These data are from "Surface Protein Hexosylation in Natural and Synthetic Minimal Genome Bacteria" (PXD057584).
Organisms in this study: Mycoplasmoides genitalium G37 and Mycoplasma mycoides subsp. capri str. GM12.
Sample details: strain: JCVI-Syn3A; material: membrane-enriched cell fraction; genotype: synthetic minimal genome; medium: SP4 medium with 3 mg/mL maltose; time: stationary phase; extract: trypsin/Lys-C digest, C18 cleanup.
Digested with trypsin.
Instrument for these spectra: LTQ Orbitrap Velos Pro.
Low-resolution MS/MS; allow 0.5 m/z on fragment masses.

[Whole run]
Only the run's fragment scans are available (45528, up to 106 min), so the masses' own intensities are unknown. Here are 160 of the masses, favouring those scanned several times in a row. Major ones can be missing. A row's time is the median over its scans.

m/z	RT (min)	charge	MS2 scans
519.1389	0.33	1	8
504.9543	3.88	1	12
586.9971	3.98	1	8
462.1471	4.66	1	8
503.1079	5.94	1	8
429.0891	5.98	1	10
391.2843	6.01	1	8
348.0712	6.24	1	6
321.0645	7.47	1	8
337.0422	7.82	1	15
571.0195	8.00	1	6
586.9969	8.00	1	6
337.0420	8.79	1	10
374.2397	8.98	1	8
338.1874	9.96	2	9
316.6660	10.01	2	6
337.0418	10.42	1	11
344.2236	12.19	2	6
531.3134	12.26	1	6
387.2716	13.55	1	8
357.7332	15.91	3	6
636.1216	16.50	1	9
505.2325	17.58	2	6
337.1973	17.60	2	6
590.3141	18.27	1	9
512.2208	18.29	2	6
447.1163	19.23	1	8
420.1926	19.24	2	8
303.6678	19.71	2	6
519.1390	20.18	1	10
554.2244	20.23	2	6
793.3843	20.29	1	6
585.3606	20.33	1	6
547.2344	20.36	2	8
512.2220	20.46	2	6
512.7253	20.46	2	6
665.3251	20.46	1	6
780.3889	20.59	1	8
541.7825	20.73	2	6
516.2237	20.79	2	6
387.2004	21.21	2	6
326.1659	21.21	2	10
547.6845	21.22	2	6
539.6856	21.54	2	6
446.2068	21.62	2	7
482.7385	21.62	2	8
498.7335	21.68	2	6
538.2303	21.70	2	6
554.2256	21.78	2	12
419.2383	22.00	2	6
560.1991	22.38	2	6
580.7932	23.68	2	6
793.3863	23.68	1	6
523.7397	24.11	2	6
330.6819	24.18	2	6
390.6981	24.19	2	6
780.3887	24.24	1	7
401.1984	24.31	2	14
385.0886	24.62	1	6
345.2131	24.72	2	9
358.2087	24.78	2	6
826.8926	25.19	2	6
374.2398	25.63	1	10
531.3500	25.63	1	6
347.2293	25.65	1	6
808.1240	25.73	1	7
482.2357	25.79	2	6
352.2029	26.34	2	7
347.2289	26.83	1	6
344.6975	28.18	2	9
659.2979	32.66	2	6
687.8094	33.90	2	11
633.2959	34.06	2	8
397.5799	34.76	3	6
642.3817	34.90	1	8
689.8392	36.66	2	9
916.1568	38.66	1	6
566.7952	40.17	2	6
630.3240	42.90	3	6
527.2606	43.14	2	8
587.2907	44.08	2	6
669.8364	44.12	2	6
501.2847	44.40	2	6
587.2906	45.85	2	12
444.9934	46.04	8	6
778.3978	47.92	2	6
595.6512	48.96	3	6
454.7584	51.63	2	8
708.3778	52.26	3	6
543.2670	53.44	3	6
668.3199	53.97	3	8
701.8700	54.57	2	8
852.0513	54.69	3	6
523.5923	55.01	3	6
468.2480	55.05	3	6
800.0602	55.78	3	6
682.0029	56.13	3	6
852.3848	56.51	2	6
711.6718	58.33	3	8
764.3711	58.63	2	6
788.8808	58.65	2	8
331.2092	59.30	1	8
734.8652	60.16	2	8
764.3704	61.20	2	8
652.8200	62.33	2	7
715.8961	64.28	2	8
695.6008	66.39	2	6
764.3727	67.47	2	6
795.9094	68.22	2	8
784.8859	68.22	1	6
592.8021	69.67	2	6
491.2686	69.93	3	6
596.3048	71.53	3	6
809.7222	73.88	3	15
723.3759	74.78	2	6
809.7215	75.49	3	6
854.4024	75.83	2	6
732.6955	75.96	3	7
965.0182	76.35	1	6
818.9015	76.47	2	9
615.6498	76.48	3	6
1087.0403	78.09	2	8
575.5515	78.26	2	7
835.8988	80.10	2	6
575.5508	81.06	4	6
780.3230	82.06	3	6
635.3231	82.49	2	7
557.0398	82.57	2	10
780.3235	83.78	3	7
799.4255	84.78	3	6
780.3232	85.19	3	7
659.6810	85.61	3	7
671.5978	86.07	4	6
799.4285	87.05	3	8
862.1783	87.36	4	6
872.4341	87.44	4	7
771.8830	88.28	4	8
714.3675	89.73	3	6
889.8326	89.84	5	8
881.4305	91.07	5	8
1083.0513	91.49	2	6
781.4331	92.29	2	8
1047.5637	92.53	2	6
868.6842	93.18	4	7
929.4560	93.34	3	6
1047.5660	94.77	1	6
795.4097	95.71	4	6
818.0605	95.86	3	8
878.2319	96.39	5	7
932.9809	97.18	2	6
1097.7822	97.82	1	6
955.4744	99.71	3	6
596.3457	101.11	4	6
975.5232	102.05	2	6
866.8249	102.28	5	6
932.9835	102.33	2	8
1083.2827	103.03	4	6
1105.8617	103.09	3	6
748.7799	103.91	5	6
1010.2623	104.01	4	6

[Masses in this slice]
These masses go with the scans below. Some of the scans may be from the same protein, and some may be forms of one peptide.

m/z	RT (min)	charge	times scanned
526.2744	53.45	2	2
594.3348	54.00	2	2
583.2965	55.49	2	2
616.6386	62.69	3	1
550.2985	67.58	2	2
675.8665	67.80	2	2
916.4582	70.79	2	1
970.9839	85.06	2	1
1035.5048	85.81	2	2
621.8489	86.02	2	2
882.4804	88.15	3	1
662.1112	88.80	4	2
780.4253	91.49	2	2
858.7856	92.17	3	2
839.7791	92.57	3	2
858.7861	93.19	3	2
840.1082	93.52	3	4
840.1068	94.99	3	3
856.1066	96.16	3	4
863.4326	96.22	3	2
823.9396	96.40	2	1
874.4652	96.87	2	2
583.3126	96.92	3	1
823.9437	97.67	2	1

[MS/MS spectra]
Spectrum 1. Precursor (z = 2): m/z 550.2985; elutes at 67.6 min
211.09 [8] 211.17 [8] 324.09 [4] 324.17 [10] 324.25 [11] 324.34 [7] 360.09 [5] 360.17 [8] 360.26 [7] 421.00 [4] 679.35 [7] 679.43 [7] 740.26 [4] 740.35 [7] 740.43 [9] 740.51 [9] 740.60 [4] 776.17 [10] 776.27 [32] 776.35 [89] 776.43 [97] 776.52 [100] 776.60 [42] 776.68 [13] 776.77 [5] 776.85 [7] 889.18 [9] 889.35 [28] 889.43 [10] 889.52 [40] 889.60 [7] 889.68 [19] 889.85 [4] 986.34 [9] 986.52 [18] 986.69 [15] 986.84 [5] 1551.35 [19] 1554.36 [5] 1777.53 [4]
ID: LPLPGFDQGR
Probability correct: 99%
From: Dihydrolipoyl dehydrogenase (lpdA, A0AAE2EIN0, Mycoplasma mycoides)
Peak annotations:
b2: 211.09
b3: 324.25
y3: 360.17
y6: 679.35
b7: 740.43
y7: 776.52
y8: 889.52
y9: 986.52

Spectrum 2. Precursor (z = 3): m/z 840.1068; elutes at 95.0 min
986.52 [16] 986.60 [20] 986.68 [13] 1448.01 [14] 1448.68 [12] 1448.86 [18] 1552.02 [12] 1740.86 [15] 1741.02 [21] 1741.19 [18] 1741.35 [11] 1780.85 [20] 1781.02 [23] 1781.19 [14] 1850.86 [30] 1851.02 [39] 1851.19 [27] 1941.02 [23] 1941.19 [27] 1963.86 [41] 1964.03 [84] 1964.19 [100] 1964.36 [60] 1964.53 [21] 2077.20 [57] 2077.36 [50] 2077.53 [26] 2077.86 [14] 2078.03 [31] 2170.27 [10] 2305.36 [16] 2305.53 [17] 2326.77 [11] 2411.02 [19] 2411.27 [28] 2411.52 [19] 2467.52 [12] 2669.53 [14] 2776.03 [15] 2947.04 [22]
ID: not identified

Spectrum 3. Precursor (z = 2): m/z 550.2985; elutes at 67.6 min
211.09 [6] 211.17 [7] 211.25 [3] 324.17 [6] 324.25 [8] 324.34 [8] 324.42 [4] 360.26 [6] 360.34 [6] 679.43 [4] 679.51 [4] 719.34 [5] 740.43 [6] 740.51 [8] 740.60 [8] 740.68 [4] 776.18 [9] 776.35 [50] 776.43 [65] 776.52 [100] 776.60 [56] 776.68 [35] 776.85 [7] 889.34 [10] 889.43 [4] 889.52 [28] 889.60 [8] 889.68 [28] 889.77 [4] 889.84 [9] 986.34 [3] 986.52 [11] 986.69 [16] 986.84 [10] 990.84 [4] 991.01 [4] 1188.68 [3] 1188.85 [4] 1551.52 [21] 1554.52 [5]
Same precursor as scan 1 and at about the same time. The peaks in common include scan 1's b2, b3, b7, y3, y6, y7, y8 and y9.
ID: LPLPGFDQGR
Probability correct: 90%
From: Dihydrolipoyl dehydrogenase (lpdA, A0AAE2EIN0, Mycoplasma mycoides)
Peak annotations:
b2: 211.17
b3: 324.25
y3: 360.26
y6: 679.43
b7: 740.51
y7: 776.52
y8: 889.52
y9: 986.69

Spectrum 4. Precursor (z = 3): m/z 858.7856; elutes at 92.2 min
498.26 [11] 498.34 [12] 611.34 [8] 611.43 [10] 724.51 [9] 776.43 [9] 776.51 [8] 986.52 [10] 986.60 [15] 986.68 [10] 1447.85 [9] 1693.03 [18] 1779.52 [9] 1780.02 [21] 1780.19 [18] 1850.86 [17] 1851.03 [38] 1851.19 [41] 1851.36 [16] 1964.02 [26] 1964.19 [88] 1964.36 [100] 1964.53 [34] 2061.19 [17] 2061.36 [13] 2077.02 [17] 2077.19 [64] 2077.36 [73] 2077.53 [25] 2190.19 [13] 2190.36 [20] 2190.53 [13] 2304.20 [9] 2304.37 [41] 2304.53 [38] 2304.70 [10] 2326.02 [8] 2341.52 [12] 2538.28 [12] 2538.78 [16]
ID: [Carbamidomethyl]-VNNLIIASGSTPNHLPLPGFDQGR
Probability correct: 30%
From: Dihydrolipoyl dehydrogenase (lpdA, A0AAE2EIN0, Mycoplasma mycoides), if the peptide is right
Peak annotations:
b4: 498.34
b5: 611.43
y13^2 or b6: 724.51
y7: 776.43
y9: 986.60
y13: 1447.85
y16: 1693.03
y17: 1780.02
y18: 1851.19
y19: 1964.36
y20: 2077.36
y21: 2190.36
y22: 2304.37

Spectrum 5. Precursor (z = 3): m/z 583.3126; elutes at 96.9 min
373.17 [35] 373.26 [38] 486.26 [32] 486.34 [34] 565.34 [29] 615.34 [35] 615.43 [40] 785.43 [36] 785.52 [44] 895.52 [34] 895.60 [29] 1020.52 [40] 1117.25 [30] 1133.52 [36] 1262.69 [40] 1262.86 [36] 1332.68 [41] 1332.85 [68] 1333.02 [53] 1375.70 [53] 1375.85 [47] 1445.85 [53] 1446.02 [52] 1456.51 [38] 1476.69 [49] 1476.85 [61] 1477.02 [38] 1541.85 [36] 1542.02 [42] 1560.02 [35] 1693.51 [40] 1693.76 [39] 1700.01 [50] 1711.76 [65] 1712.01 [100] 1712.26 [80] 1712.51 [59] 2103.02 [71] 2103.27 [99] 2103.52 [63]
ID: TSITGFENIGLELTPR
Probability correct: 90%
From: Dihydrolipoyl dehydrogenase (lpdA, A0AAE2EIN0, Mycoplasma mycoides)
Peak annotations:
y3: 373.26
y4: 486.34
y5: 615.43
y7: 785.52
b10: 1020.52
b11: 1133.52
b12: 1262.69
b13: 1375.70
b14: 1476.85
y14: 1560.02

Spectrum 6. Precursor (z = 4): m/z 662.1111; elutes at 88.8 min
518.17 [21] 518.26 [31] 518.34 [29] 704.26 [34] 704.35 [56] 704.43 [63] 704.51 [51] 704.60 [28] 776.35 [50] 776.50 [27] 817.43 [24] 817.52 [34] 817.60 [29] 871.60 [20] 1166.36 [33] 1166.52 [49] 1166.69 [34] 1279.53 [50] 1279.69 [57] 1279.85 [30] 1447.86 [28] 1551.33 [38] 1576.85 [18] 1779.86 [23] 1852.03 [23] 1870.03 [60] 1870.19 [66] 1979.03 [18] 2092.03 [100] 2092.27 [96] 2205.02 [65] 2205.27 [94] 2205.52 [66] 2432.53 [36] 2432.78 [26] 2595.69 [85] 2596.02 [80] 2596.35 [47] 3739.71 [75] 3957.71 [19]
ID: VNNLIIASGSTPNHLPLPGFDQGRK
Probability correct: 60%
From: Dihydrolipoyl dehydrogenase (lpdA, A0AAE2EIN0, Mycoplasma mycoides), if the peptide is right
Peak annotations:
b17^2: 871.60
y19: 1979.03
y20: 2092.03
y21: 2205.27
y23: 2432.53

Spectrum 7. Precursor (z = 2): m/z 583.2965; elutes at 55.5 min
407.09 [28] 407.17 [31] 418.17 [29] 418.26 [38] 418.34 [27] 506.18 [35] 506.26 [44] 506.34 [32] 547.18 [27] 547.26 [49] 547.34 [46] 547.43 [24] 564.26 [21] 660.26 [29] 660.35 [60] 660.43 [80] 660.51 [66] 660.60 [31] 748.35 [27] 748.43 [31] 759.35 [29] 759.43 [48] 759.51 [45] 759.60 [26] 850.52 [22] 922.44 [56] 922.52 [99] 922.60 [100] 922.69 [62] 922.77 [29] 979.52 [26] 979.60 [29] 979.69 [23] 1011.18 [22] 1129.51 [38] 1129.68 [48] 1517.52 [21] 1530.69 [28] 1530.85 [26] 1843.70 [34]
ID: [Carbamidomethyl]-GEYVLESVGR
Probability correct: 55%
Next best: GE[Carbamidomethyl]YVLESVGR - 15%
From: Dihydrolipoyl dehydrogenase (lpdA, A0AAE2EIN0, Mycoplasma mycoides), if the peptide is right
Peak annotations for the first candidate:
b3: 407.17
y4: 418.26
b4: 506.26
y5: 547.26
y6: 660.43
b6: 748.43
y7: 759.43
y8: 922.60

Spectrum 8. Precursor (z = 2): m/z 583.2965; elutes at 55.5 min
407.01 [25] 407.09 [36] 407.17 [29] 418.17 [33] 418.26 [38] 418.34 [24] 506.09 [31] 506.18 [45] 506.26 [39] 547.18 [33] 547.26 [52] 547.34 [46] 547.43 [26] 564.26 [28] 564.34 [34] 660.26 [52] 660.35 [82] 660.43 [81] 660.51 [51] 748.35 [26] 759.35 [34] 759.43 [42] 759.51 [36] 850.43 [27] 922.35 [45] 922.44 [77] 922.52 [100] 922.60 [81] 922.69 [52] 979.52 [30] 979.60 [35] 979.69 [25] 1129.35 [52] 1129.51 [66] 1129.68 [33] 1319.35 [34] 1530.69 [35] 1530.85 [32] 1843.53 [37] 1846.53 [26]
ID: [Carbamidomethyl]-GEYVLESVGR
Probability correct: 55%
Next best: GE[Carbamidomethyl]YVLESVGR - 15%
From: Dihydrolipoyl dehydrogenase (lpdA, A0AAE2EIN0, Mycoplasma mycoides), if the peptide is right
Peak annotations for the first candidate:
b3: 407.09
y4: 418.26
b4: 506.18
y5: 547.26
y6: 660.35
b6: 748.35
y7: 759.43
y8: 922.52

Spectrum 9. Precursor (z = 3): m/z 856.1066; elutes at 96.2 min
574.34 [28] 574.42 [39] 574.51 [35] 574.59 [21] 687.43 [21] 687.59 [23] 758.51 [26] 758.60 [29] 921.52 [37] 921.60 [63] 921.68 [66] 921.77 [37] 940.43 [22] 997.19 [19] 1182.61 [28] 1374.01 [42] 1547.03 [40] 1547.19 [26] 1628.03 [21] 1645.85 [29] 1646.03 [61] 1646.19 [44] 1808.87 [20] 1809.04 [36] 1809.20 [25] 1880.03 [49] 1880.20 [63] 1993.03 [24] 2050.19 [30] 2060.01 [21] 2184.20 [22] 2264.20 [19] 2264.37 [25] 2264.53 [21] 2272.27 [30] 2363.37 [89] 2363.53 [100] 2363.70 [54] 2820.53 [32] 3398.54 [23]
ID: AIVVNEYQETNLDGVYAIGDVVGK
Probability correct: 90%
From: Dihydrolipoyl dehydrogenase (lpdA, A0AAE2EIN0, Mycoplasma mycoides)
Peak annotations:
y6: 574.42
y7: 687.59
y8: 758.60
y9: 921.68
b17^2: 940.43
b18^2: 997.19
b14: 1547.03
b15-H2O: 1628.03
b15: 1646.03
b16: 1809.04
b17: 1880.20
b18: 1993.03
b19: 2050.19
y20: 2184.20
b21: 2264.37
b22: 2363.53

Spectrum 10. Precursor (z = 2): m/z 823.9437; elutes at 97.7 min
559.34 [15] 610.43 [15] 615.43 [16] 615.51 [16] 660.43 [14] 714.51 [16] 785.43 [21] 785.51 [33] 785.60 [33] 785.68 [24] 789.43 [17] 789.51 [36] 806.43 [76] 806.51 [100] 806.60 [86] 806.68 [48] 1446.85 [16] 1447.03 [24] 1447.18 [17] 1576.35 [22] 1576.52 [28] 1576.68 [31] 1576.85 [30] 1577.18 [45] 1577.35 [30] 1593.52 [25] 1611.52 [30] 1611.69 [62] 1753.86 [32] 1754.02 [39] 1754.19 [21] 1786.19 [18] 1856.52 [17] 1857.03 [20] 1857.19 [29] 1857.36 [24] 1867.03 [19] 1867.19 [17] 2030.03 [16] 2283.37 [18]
ID: no reliable match

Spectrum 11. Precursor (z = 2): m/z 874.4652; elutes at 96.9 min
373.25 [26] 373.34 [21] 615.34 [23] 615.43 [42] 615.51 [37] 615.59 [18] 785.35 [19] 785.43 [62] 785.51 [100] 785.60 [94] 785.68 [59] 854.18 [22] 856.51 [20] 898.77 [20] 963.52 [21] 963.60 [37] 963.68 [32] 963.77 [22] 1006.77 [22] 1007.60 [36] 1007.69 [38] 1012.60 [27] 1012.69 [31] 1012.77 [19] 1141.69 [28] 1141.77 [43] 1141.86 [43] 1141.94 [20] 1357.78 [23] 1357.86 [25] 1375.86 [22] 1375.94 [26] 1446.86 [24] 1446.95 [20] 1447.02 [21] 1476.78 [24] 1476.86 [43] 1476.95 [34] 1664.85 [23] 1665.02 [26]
The same neutral mass as scan 5, in a different charge state and at about the same time. Recurring here: that scan's b13, b14, y3, y5 and y7.
ID: TSITGFENIGLELTPR
Probability correct: 99%
From: Dihydrolipoyl dehydrogenase (lpdA, A0AAE2EIN0, Mycoplasma mycoides)
Peak annotations:
y3: 373.25
y5: 615.43
y7: 785.51
y8: 898.77
b9: 963.60
y9: 1012.69
y10: 1141.77
b13-H2O: 1357.86
b13: 1375.94
y13: 1446.86
b14: 1476.86

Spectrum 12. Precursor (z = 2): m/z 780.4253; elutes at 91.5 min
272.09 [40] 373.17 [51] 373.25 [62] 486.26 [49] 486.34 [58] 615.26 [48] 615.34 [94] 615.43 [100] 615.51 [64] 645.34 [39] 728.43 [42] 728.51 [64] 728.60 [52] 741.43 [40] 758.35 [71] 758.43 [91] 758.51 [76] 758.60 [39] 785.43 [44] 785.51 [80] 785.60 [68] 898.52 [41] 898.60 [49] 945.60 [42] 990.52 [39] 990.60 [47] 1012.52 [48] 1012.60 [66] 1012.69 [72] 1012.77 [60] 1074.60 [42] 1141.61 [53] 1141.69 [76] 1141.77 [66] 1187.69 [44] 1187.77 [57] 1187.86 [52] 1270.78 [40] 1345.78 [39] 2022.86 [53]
Against scan 11, the neutral mass is about 188.08 Da lighter. Recurring here: that scan's y3, y5, y7, y8, y9 and y10. Moved by the same mass: scan 11's b13 to 1187.77 (b11 here).
ID: ITGFENIGLELTPR
Probability correct: 99%
From: Dihydrolipoyl dehydrogenase (lpdA, A0AAE2EIN0, Mycoplasma mycoides)
Peak annotations:
b3 or y2: 272.09
y3: 373.25
y4: 486.34
y5: 615.43
b6-NH3 or y11^2: 645.34
y6: 728.51
y7: 785.51
y8: 898.60
b9: 945.60
y9: 1012.69
b10: 1074.60
y10: 1141.69
b11: 1187.77
y12: 1345.78

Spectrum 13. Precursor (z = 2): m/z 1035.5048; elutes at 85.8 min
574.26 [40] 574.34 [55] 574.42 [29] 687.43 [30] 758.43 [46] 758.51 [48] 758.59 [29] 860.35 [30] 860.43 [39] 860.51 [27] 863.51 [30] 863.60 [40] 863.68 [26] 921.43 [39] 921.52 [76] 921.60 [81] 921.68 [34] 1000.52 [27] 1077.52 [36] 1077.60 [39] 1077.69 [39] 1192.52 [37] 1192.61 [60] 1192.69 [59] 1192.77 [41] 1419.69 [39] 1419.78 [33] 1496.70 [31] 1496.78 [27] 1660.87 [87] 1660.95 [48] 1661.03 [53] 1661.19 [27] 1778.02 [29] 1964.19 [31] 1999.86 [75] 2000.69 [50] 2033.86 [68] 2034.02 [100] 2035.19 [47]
Compared with scan 9, this peptide measures about 496.30 Da lighter. Recurring here: that scan's y6, y7, y8 and y9. Moved by the same mass: that scan's b18 to 1496.70 (b13 here).
ID: EYQETNLDGVYAIGDVVGK
Probability correct: 90%
From: Dihydrolipoyl dehydrogenase (lpdA, A0AAE2EIN0, Mycoplasma mycoides)
Peak annotations:
y6: 574.34
y7: 687.43
y8: 758.51
b7-H2O: 860.43
y9: 921.60
y11: 1077.69
y12: 1192.61
y14: 1419.69
b13: 1496.70
y17: 1778.02

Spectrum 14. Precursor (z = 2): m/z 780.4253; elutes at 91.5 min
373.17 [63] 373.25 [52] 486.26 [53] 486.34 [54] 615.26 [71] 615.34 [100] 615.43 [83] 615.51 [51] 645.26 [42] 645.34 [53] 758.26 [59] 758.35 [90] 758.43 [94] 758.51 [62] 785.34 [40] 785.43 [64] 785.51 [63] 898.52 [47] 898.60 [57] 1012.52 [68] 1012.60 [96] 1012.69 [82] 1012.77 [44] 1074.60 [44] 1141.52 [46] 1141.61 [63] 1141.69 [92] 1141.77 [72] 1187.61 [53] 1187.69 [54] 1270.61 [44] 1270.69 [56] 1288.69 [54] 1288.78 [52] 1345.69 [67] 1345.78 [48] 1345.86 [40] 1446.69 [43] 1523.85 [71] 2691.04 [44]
Same precursor as scan 12 and at about the same time. Recurring here: scan 12's y3, y4, y5, y7, y8, y9, y10 and y12.
ID: ITGFENIGLELTPR
Probability correct: 99%
From: Dihydrolipoyl dehydrogenase (lpdA, A0AAE2EIN0, Mycoplasma mycoides)
Peak annotations:
y3: 373.17
y4: 486.34
y5: 615.34
b6-NH3 or y11^2: 645.26
b7-NH3: 758.43
y7: 785.43
y8: 898.60
y9: 1012.60
b10: 1074.60
y10: 1141.69
b11: 1187.69
b12-H2O: 1270.69
y11: 1288.69
y12: 1345.69
y13: 1446.69

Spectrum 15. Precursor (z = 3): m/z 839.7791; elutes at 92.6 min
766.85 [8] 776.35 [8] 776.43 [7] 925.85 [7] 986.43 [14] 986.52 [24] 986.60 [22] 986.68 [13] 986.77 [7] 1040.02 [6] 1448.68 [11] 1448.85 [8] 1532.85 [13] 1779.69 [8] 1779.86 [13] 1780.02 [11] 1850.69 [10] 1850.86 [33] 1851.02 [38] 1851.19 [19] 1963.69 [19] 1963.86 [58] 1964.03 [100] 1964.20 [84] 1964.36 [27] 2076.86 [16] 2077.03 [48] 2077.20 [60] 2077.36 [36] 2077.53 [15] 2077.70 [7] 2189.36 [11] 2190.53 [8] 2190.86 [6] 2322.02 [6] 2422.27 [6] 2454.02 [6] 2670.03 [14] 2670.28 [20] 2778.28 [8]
ID: VNNLIIASGSTPNHLPLPGFDQGR
Probability correct: 90%
From: Dihydrolipoyl dehydrogenase (lpdA, A0AAE2EIN0, Mycoplasma mycoides)
Peak annotations:
b15^2: 766.85
y7: 776.35
y18^2: 925.85
y9: 986.52
y17: 1779.86
y18: 1851.02
y19: 1964.03
y20: 2077.20

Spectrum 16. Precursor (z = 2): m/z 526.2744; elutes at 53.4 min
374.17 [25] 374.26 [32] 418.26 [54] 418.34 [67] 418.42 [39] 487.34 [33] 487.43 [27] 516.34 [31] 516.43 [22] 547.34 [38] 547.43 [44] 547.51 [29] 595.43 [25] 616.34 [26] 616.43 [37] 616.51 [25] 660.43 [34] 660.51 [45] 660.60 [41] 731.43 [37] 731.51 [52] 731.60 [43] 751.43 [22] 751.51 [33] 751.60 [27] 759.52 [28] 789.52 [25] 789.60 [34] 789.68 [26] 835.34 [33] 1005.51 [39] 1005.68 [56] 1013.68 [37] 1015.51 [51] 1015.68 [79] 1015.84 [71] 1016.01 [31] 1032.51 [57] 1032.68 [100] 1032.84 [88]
ID: EYVLESVGR
Probability correct: 90%
From: Dihydrolipoyl dehydrogenase (lpdA, A0AAE2EIN0, Mycoplasma mycoides)
Peak annotations:
b3-H2O: 374.26
y4: 418.34
b4-H2O: 487.34
y5: 547.43
b5-H2O: 616.43
y6: 660.51
y7: 759.52

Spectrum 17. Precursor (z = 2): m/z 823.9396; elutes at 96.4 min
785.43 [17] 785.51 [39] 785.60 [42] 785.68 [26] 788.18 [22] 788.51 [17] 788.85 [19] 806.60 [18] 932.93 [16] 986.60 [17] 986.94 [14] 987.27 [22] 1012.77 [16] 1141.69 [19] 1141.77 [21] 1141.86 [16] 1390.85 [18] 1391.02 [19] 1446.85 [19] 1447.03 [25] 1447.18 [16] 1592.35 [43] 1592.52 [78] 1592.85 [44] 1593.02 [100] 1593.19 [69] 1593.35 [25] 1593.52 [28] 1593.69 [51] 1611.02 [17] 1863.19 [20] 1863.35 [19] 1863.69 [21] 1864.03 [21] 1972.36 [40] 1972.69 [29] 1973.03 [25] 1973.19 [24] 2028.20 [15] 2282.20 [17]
ID: SITGFENIGLELTPR
Probability correct: 45%
From: Dihydrolipoyl dehydrogenase (lpdA, A0AAE2EIN0, Mycoplasma mycoides), if the peptide is right
Peak annotations:
y7: 785.60
y9: 1012.77
y10: 1141.77
y13: 1447.03

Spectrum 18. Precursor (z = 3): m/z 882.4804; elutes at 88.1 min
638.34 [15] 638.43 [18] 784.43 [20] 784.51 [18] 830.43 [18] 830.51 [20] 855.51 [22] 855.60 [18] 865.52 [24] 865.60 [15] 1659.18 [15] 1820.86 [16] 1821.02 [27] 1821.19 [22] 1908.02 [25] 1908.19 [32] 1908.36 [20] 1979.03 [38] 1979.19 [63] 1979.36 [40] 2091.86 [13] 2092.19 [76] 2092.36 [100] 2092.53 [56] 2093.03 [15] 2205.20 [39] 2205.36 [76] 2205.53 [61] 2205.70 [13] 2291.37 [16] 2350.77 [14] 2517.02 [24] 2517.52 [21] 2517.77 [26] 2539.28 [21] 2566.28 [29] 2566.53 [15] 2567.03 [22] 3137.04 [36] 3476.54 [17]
Against scan 15, this peptide measures about 128.10 Da heavier. Moved by the same mass: scan 15's y17 to 1908.19 (y18 here), y18 to 1979.19 (y19 here), y19 to 2092.36 (y20 here), y20 to 2205.36 (y21 here).
ID: VNNLIIASGSTPNHLPLPGFDQGRK
Probability correct: 60%
From: Dihydrolipoyl dehydrogenase (lpdA, A0AAE2EIN0, Mycoplasma mycoides), if the peptide is right
Peak annotations:
y15-H2O^2 or y15-NH3^2: 830.43
b9-NH3: 865.52
y15-H2O: 1659.18
y17: 1821.02
y18: 1908.19
y19: 1979.19
y20: 2092.36
y21: 2205.36

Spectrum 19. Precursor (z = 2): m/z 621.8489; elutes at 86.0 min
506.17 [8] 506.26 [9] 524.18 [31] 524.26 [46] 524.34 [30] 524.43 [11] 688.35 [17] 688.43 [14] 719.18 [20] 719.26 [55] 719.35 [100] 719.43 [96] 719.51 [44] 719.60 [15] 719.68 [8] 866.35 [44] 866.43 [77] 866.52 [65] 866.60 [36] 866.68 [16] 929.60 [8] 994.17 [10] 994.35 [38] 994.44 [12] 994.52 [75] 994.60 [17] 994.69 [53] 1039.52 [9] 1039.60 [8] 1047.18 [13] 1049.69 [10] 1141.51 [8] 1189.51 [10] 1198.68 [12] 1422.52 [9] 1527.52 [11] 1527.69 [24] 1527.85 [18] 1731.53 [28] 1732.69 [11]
ID: TFKFPFSAIGK
Probability correct: 99%
From: Dihydrolipoyl dehydrogenase (lpdA, A0AAE2EIN0, Mycoplasma mycoides)
Peak annotations:
b4-H2O: 506.26
b4: 524.26
y7: 719.35
y8: 866.43
y9: 994.52
b9: 1039.52
y10: 1141.51

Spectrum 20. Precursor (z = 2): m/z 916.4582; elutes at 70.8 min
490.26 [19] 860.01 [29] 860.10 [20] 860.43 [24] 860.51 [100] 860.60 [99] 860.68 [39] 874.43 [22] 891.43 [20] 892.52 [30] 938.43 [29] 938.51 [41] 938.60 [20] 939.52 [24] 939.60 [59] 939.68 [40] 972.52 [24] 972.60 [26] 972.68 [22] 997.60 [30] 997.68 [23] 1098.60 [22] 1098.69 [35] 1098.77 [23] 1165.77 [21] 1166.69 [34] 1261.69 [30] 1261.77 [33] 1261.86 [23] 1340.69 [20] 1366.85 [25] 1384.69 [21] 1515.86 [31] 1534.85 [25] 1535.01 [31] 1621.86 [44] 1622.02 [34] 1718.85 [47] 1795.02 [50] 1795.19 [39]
ID: IPSC[Carbamidomethyl]IYTHPEVSMIGK
Probability correct: 99%
From: Dihydrolipoyl dehydrogenase (lpdA, A0AAE2EIN0, Mycoplasma mycoides)
Peak annotations:
y15^2: 860.01
y8: 860.51
b8: 972.60
y9: 997.60
y10: 1098.69
y11: 1261.77
b12-H2O: 1366.85
b12: 1384.69
b13: 1515.86
y13: 1535.01
y14: 1621.86
y15: 1718.85

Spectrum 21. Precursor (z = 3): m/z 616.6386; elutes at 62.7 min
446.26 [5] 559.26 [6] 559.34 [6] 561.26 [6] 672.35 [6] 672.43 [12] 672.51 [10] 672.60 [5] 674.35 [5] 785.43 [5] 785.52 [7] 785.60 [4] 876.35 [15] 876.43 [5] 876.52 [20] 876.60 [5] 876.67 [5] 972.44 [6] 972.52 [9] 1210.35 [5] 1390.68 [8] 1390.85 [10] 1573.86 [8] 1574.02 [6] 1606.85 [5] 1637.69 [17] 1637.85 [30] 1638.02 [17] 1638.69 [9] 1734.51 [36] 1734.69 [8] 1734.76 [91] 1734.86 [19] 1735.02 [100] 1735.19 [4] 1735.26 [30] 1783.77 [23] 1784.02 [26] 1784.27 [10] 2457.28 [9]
Relative to scan 20, this peptide measures about 15.99 Da heavier. Recurring here: that scan's b8. Shifted by that mass: that scan's y8 to 876.52, y14 to 1637.85, y15 to 1735.02.
ID: IPSC[Carbamidomethyl]IYTHPEVSM[Oxidation]IGK
Probability correct: 85%
From: Dihydrolipoyl dehydrogenase (lpdA, A0AAE2EIN0, Mycoplasma mycoides)
Peak annotations:
y4-H2O: 446.26
y8: 876.52
b8: 972.52
y12: 1390.85
y14: 1637.85
y15: 1735.02

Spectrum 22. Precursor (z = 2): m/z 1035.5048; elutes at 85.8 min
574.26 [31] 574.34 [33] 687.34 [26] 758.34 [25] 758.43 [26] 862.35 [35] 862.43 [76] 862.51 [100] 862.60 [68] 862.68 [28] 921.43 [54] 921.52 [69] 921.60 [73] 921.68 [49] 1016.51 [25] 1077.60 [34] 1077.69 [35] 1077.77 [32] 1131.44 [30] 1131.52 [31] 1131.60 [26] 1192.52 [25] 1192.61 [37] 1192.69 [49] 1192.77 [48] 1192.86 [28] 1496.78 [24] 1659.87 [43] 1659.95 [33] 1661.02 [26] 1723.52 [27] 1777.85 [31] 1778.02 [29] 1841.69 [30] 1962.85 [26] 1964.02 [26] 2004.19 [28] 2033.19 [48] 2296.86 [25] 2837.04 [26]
The same precursor as scan 13 and at about the same time. Shared peaks include that scan's b13, y6, y7, y8, y9, y11, y12 and y17.
ID: EYQETNLDGVYAIGDVVGK
Probability correct: 90%
From: Dihydrolipoyl dehydrogenase (lpdA, A0AAE2EIN0, Mycoplasma mycoides)
Peak annotations:
y6: 574.34
y7: 687.34
y8: 758.43
y9: 921.60
y11: 1077.69
b10-H2O: 1131.52
y12: 1192.69
b13: 1496.78
y17: 1777.85

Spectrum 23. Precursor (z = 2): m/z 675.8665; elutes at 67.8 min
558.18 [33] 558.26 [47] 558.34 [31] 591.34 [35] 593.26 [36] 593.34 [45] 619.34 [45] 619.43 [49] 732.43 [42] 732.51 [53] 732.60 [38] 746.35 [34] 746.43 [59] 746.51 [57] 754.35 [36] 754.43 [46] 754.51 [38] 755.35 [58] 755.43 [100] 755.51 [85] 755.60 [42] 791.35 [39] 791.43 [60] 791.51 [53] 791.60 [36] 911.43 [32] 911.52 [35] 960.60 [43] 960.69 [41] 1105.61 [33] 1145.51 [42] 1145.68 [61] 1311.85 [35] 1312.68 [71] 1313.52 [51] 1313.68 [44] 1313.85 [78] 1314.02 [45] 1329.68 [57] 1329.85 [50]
ID: YNIEVITNASVK
Probability correct: 90%
From: Dihydrolipoyl dehydrogenase (lpdA, A0AAE2EIN0, Mycoplasma mycoides)
Peak annotations:
y6: 619.43
y7: 732.51
y9: 960.60
b10: 1105.61

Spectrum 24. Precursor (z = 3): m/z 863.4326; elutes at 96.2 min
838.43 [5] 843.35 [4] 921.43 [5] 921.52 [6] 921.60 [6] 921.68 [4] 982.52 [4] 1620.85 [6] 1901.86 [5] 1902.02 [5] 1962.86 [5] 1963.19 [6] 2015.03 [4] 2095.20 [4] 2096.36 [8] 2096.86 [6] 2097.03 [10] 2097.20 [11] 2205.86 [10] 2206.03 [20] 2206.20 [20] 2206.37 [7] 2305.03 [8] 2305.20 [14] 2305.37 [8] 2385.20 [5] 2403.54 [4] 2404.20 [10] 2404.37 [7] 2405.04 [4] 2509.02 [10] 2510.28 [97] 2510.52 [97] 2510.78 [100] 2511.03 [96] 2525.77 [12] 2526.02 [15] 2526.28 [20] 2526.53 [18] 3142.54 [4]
ID: AIVVNEYQETNLDGVYAIGDVVGK, carrying a sodium ion in place of a proton (+21.982 Da) at an undetermined site
Probability correct: 40%
From: Dihydrolipoyl dehydrogenase (lpdA, A0AAE2EIN0, Mycoplasma mycoides), if the peptide is right
Peak annotations:
y9: 921.52
b17: 1901.86
y18: 1963.19
b18: 2015.03
y20: 2206.03
y21: 2305.20
b22: 2385.20
y22: 2404.20

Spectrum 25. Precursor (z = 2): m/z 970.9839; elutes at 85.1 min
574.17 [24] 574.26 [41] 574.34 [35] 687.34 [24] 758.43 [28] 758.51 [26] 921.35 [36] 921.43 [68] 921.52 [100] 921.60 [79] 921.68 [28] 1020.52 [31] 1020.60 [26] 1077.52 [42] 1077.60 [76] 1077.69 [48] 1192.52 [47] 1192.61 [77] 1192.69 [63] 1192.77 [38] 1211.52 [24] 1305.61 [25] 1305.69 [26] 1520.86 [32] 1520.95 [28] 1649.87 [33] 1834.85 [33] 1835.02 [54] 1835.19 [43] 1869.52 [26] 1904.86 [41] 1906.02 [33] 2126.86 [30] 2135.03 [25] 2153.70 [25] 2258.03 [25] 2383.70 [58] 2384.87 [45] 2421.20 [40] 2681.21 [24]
Compared with scan 13, the neutral mass is about 129.04 Da lighter. The peaks in common include that scan's y6, y7, y8, y9, y11 and y12.
ID: YQETNLDGVYAIGDVVGK
Probability correct: 99%
From: Dihydrolipoyl dehydrogenase (lpdA, A0AAE2EIN0, Mycoplasma mycoides)
Peak annotations:
y6: 574.26
y7: 687.34
y8: 758.43
y9: 921.52
y10: 1020.60
y11: 1077.60
y12: 1192.61
y13: 1305.69
y15: 1520.86
y16: 1649.87

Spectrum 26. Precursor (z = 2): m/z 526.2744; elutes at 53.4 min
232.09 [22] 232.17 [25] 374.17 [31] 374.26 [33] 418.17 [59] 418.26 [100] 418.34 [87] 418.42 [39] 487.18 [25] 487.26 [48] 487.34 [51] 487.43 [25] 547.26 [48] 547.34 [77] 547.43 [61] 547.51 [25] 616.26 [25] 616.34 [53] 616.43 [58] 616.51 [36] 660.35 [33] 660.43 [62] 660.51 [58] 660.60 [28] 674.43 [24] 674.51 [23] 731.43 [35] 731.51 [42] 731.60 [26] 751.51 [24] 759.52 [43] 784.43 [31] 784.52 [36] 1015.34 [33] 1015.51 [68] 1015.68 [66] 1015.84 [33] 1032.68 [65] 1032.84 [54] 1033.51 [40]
The same precursor as scan 16 and at about the same time. The peaks in common include that scan's y4, y5, y6 and y7.
ID: EYVLESVGR
Probability correct: 99%
From: Dihydrolipoyl dehydrogenase (lpdA, A0AAE2EIN0, Mycoplasma mycoides)
Peak annotations:
y2: 232.17
b3-H2O: 374.26
y4: 418.26
b4-H2O: 487.18
y5: 547.34
b5-H2O: 616.26
y6: 660.43
y7: 759.52

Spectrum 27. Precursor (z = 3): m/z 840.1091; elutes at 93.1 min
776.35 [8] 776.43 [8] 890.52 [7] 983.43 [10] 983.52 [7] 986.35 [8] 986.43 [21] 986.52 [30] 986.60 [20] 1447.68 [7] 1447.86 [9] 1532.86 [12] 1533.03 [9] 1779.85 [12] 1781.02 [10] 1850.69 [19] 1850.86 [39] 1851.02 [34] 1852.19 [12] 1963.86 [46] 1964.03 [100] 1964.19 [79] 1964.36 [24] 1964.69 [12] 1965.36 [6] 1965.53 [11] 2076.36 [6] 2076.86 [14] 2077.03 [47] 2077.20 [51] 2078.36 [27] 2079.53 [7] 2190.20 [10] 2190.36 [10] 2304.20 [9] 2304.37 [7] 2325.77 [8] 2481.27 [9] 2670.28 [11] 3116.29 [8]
ID: no confident match

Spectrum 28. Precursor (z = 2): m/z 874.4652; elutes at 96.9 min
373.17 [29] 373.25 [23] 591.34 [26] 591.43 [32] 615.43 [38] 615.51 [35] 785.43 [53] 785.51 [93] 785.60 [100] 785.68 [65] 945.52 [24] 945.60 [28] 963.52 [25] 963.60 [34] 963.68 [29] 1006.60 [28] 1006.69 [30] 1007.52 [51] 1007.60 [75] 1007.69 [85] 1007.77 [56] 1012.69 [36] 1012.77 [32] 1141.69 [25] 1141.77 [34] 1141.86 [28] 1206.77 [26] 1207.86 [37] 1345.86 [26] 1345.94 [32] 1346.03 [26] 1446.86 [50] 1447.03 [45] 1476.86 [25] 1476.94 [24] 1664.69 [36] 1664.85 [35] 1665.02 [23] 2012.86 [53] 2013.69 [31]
The same precursor as scan 11 and at about the same time. Shared peaks include scan 11's b9, b14, y3, y5, y7, y9, y10 and y13.
ID: TSITGFENIGLELTPR
Probability correct: 99%
From: Dihydrolipoyl dehydrogenase (lpdA, A0AAE2EIN0, Mycoplasma mycoides)
Peak annotations:
y3: 373.17
y5: 615.43
y7: 785.60
b9-H2O: 945.60
b9: 963.60
y9: 1012.69
y10: 1141.77
y12: 1345.94
y13: 1446.86
b14: 1476.86

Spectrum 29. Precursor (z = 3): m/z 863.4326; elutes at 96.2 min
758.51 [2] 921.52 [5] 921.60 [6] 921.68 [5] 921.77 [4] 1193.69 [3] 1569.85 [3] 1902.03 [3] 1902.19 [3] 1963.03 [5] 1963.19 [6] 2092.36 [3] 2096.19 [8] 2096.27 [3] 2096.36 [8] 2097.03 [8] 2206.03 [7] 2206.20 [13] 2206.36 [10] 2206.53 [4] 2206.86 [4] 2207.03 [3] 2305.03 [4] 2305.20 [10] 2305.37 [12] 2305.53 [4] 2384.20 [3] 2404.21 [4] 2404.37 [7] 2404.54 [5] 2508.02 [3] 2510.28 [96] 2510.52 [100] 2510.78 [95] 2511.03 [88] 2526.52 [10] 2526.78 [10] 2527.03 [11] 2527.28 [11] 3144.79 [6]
ID: AIVVNEYQETNLDGVYAIGDVVGK + a sodium ion in place of a proton (+21.982 Da) (site open)
Probability correct: 40%
From: Dihydrolipoyl dehydrogenase (lpdA, A0AAE2EIN0, Mycoplasma mycoides), if the peptide is right
Peak annotations:
y8: 758.51
y9: 921.60
b17: 1902.03
y18: 1963.19
y19: 2092.36
y20: 2206.20
y21: 2305.37
y22: 2404.37

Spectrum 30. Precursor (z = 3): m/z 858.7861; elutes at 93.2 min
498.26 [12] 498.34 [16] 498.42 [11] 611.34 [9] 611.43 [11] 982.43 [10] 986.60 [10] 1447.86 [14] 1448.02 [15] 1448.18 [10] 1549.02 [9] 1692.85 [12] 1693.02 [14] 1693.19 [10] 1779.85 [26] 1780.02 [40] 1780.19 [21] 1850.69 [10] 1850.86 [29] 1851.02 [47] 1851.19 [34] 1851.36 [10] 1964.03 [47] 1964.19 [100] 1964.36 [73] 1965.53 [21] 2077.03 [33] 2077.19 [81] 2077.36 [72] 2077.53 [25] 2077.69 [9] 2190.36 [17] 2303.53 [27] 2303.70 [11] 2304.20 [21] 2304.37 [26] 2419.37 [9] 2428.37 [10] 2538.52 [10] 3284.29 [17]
ID: [Carbamidomethyl]-VNNLIIASGSTPNHLPLPGFDQGR
Probability correct: 25%
From: Dihydrolipoyl dehydrogenase (lpdA, A0AAE2EIN0, Mycoplasma mycoides), if the peptide is right
Peak annotations:
b4: 498.34
b5: 611.43
y19^2: 982.43
y9: 986.60
y13: 1448.02
y14: 1549.02
y16: 1693.02
y17: 1780.02
y18: 1851.02
y19: 1964.19
y20: 2077.19
y21: 2190.36
y22: 2304.20

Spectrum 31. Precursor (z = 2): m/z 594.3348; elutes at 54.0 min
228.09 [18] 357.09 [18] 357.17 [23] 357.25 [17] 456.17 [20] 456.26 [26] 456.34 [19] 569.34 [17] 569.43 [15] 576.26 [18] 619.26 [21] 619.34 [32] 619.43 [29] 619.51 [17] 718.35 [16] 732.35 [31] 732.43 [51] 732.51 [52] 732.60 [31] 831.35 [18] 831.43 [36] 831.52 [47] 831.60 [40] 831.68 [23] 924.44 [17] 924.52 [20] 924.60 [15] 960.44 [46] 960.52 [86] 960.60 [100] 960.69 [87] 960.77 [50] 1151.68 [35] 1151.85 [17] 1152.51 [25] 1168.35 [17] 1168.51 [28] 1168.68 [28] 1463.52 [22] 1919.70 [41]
Against scan 23, this peptide measures about 163.06 Da lighter. Recurring here: scan 23's y6, y7 and y9.
ID: NIEVITNASVK
Probability correct: 85%
From: Dihydrolipoyl dehydrogenase (lpdA, A0AAE2EIN0, Mycoplasma mycoides)
Peak annotations:
b2: 228.09
b3: 357.17
b4: 456.26
b5: 569.34
y6: 619.34
y7: 732.51
y8: 831.52
b9-H2O: 924.52
y9: 960.60

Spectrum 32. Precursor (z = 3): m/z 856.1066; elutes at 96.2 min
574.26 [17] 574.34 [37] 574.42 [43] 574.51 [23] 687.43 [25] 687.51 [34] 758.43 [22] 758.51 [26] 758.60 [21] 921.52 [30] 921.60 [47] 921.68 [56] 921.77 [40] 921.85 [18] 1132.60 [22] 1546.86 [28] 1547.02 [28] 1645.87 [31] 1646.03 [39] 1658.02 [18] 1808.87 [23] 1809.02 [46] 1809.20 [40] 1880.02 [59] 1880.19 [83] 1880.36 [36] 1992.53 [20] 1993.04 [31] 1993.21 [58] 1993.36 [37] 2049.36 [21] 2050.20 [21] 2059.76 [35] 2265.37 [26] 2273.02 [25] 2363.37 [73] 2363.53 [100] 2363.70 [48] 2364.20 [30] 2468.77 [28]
The same precursor as scan 9 and at about the same time. Shared peaks include that scan's b16, b17, b18, b22, y6, y7, y8 and y9.
ID: AIVVNEYQETNLDGVYAIGDVVGK
Probability correct: 90%
From: Dihydrolipoyl dehydrogenase (lpdA, A0AAE2EIN0, Mycoplasma mycoides)
Peak annotations:
y6: 574.42
y7: 687.51
y8: 758.51
y9: 921.68
b21^2: 1132.60
b14: 1547.02
b15: 1646.03
b16: 1809.02
b17: 1880.19
b18: 1993.21
y21-H2O: 2265.37
b22: 2363.53

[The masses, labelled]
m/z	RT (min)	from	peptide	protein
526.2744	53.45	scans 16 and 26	EYVLESVGR	lpdA
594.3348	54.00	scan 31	NIEVITNASVK	lpdA
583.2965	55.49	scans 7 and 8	[Carbamidomethyl]-GEYVLESVGR (uncertain)	lpdA, if the peptide is right
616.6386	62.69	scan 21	IPSC[Carbamidomethyl]IYTHPEVSM[Oxidation]IGK	lpdA
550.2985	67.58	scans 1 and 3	LPLPGFDQGR	lpdA
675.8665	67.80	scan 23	YNIEVITNASVK	lpdA
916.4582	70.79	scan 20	IPSC[Carbamidomethyl]IYTHPEVSMIGK	lpdA
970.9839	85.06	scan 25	YQETNLDGVYAIGDVVGK	lpdA
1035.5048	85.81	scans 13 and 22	EYQETNLDGVYAIGDVVGK	lpdA
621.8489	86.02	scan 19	TFKFPFSAIGK	lpdA
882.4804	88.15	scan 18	VNNLIIASGSTPNHLPLPGFDQGRK (uncertain)	lpdA, if the peptide is right
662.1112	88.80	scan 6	VNNLIIASGSTPNHLPLPGFDQGRK (uncertain)	lpdA, if the peptide is right
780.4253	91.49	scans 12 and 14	ITGFENIGLELTPR	lpdA
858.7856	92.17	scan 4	[Carbamidomethyl]-VNNLIIASGSTPNHLPLPGFDQGR (only a guess)	lpdA, if the peptide is right
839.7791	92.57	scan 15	VNNLIIASGSTPNHLPLPGFDQGR	lpdA
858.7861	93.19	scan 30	[Carbamidomethyl]-VNNLIIASGSTPNHLPLPGFDQGR (only a guess)	lpdA, if the peptide is right
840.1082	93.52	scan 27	unassigned	-
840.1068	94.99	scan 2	unassigned	-
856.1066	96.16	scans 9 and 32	AIVVNEYQETNLDGVYAIGDVVGK	lpdA
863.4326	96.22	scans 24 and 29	AIVVNEYQETNLDGVYAIGDVVGK, carrying a sodium ion in place of a proton (+21.982 Da) at an undetermined site (only a guess)	lpdA, if the peptide is right
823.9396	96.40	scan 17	SITGFENIGLELTPR (only a guess)	lpdA, if the peptide is right
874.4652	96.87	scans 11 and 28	TSITGFENIGLELTPR	lpdA
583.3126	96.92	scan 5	TSITGFENIGLELTPR	lpdA
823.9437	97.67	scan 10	unassigned	-

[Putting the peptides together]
- Scans 1, 3, 5, 9, 11, 12, 13, 14, 15, 16, 19, 20, 21, 22, 23, 25, 26, 28, 31 and 32: 12 peptides of Dihydrolipoyl dehydrogenase (lpdA, A0AAE2EIN0, Mycoplasma mycoides). These scans cover residues 260-283, 356-367, 388-396, 398-413, 415-438, 475-490 and 504-514 of its 595 residues. Scans 4, 6, 7, 8, 17, 18, 24, 29 and 30 may belong here too.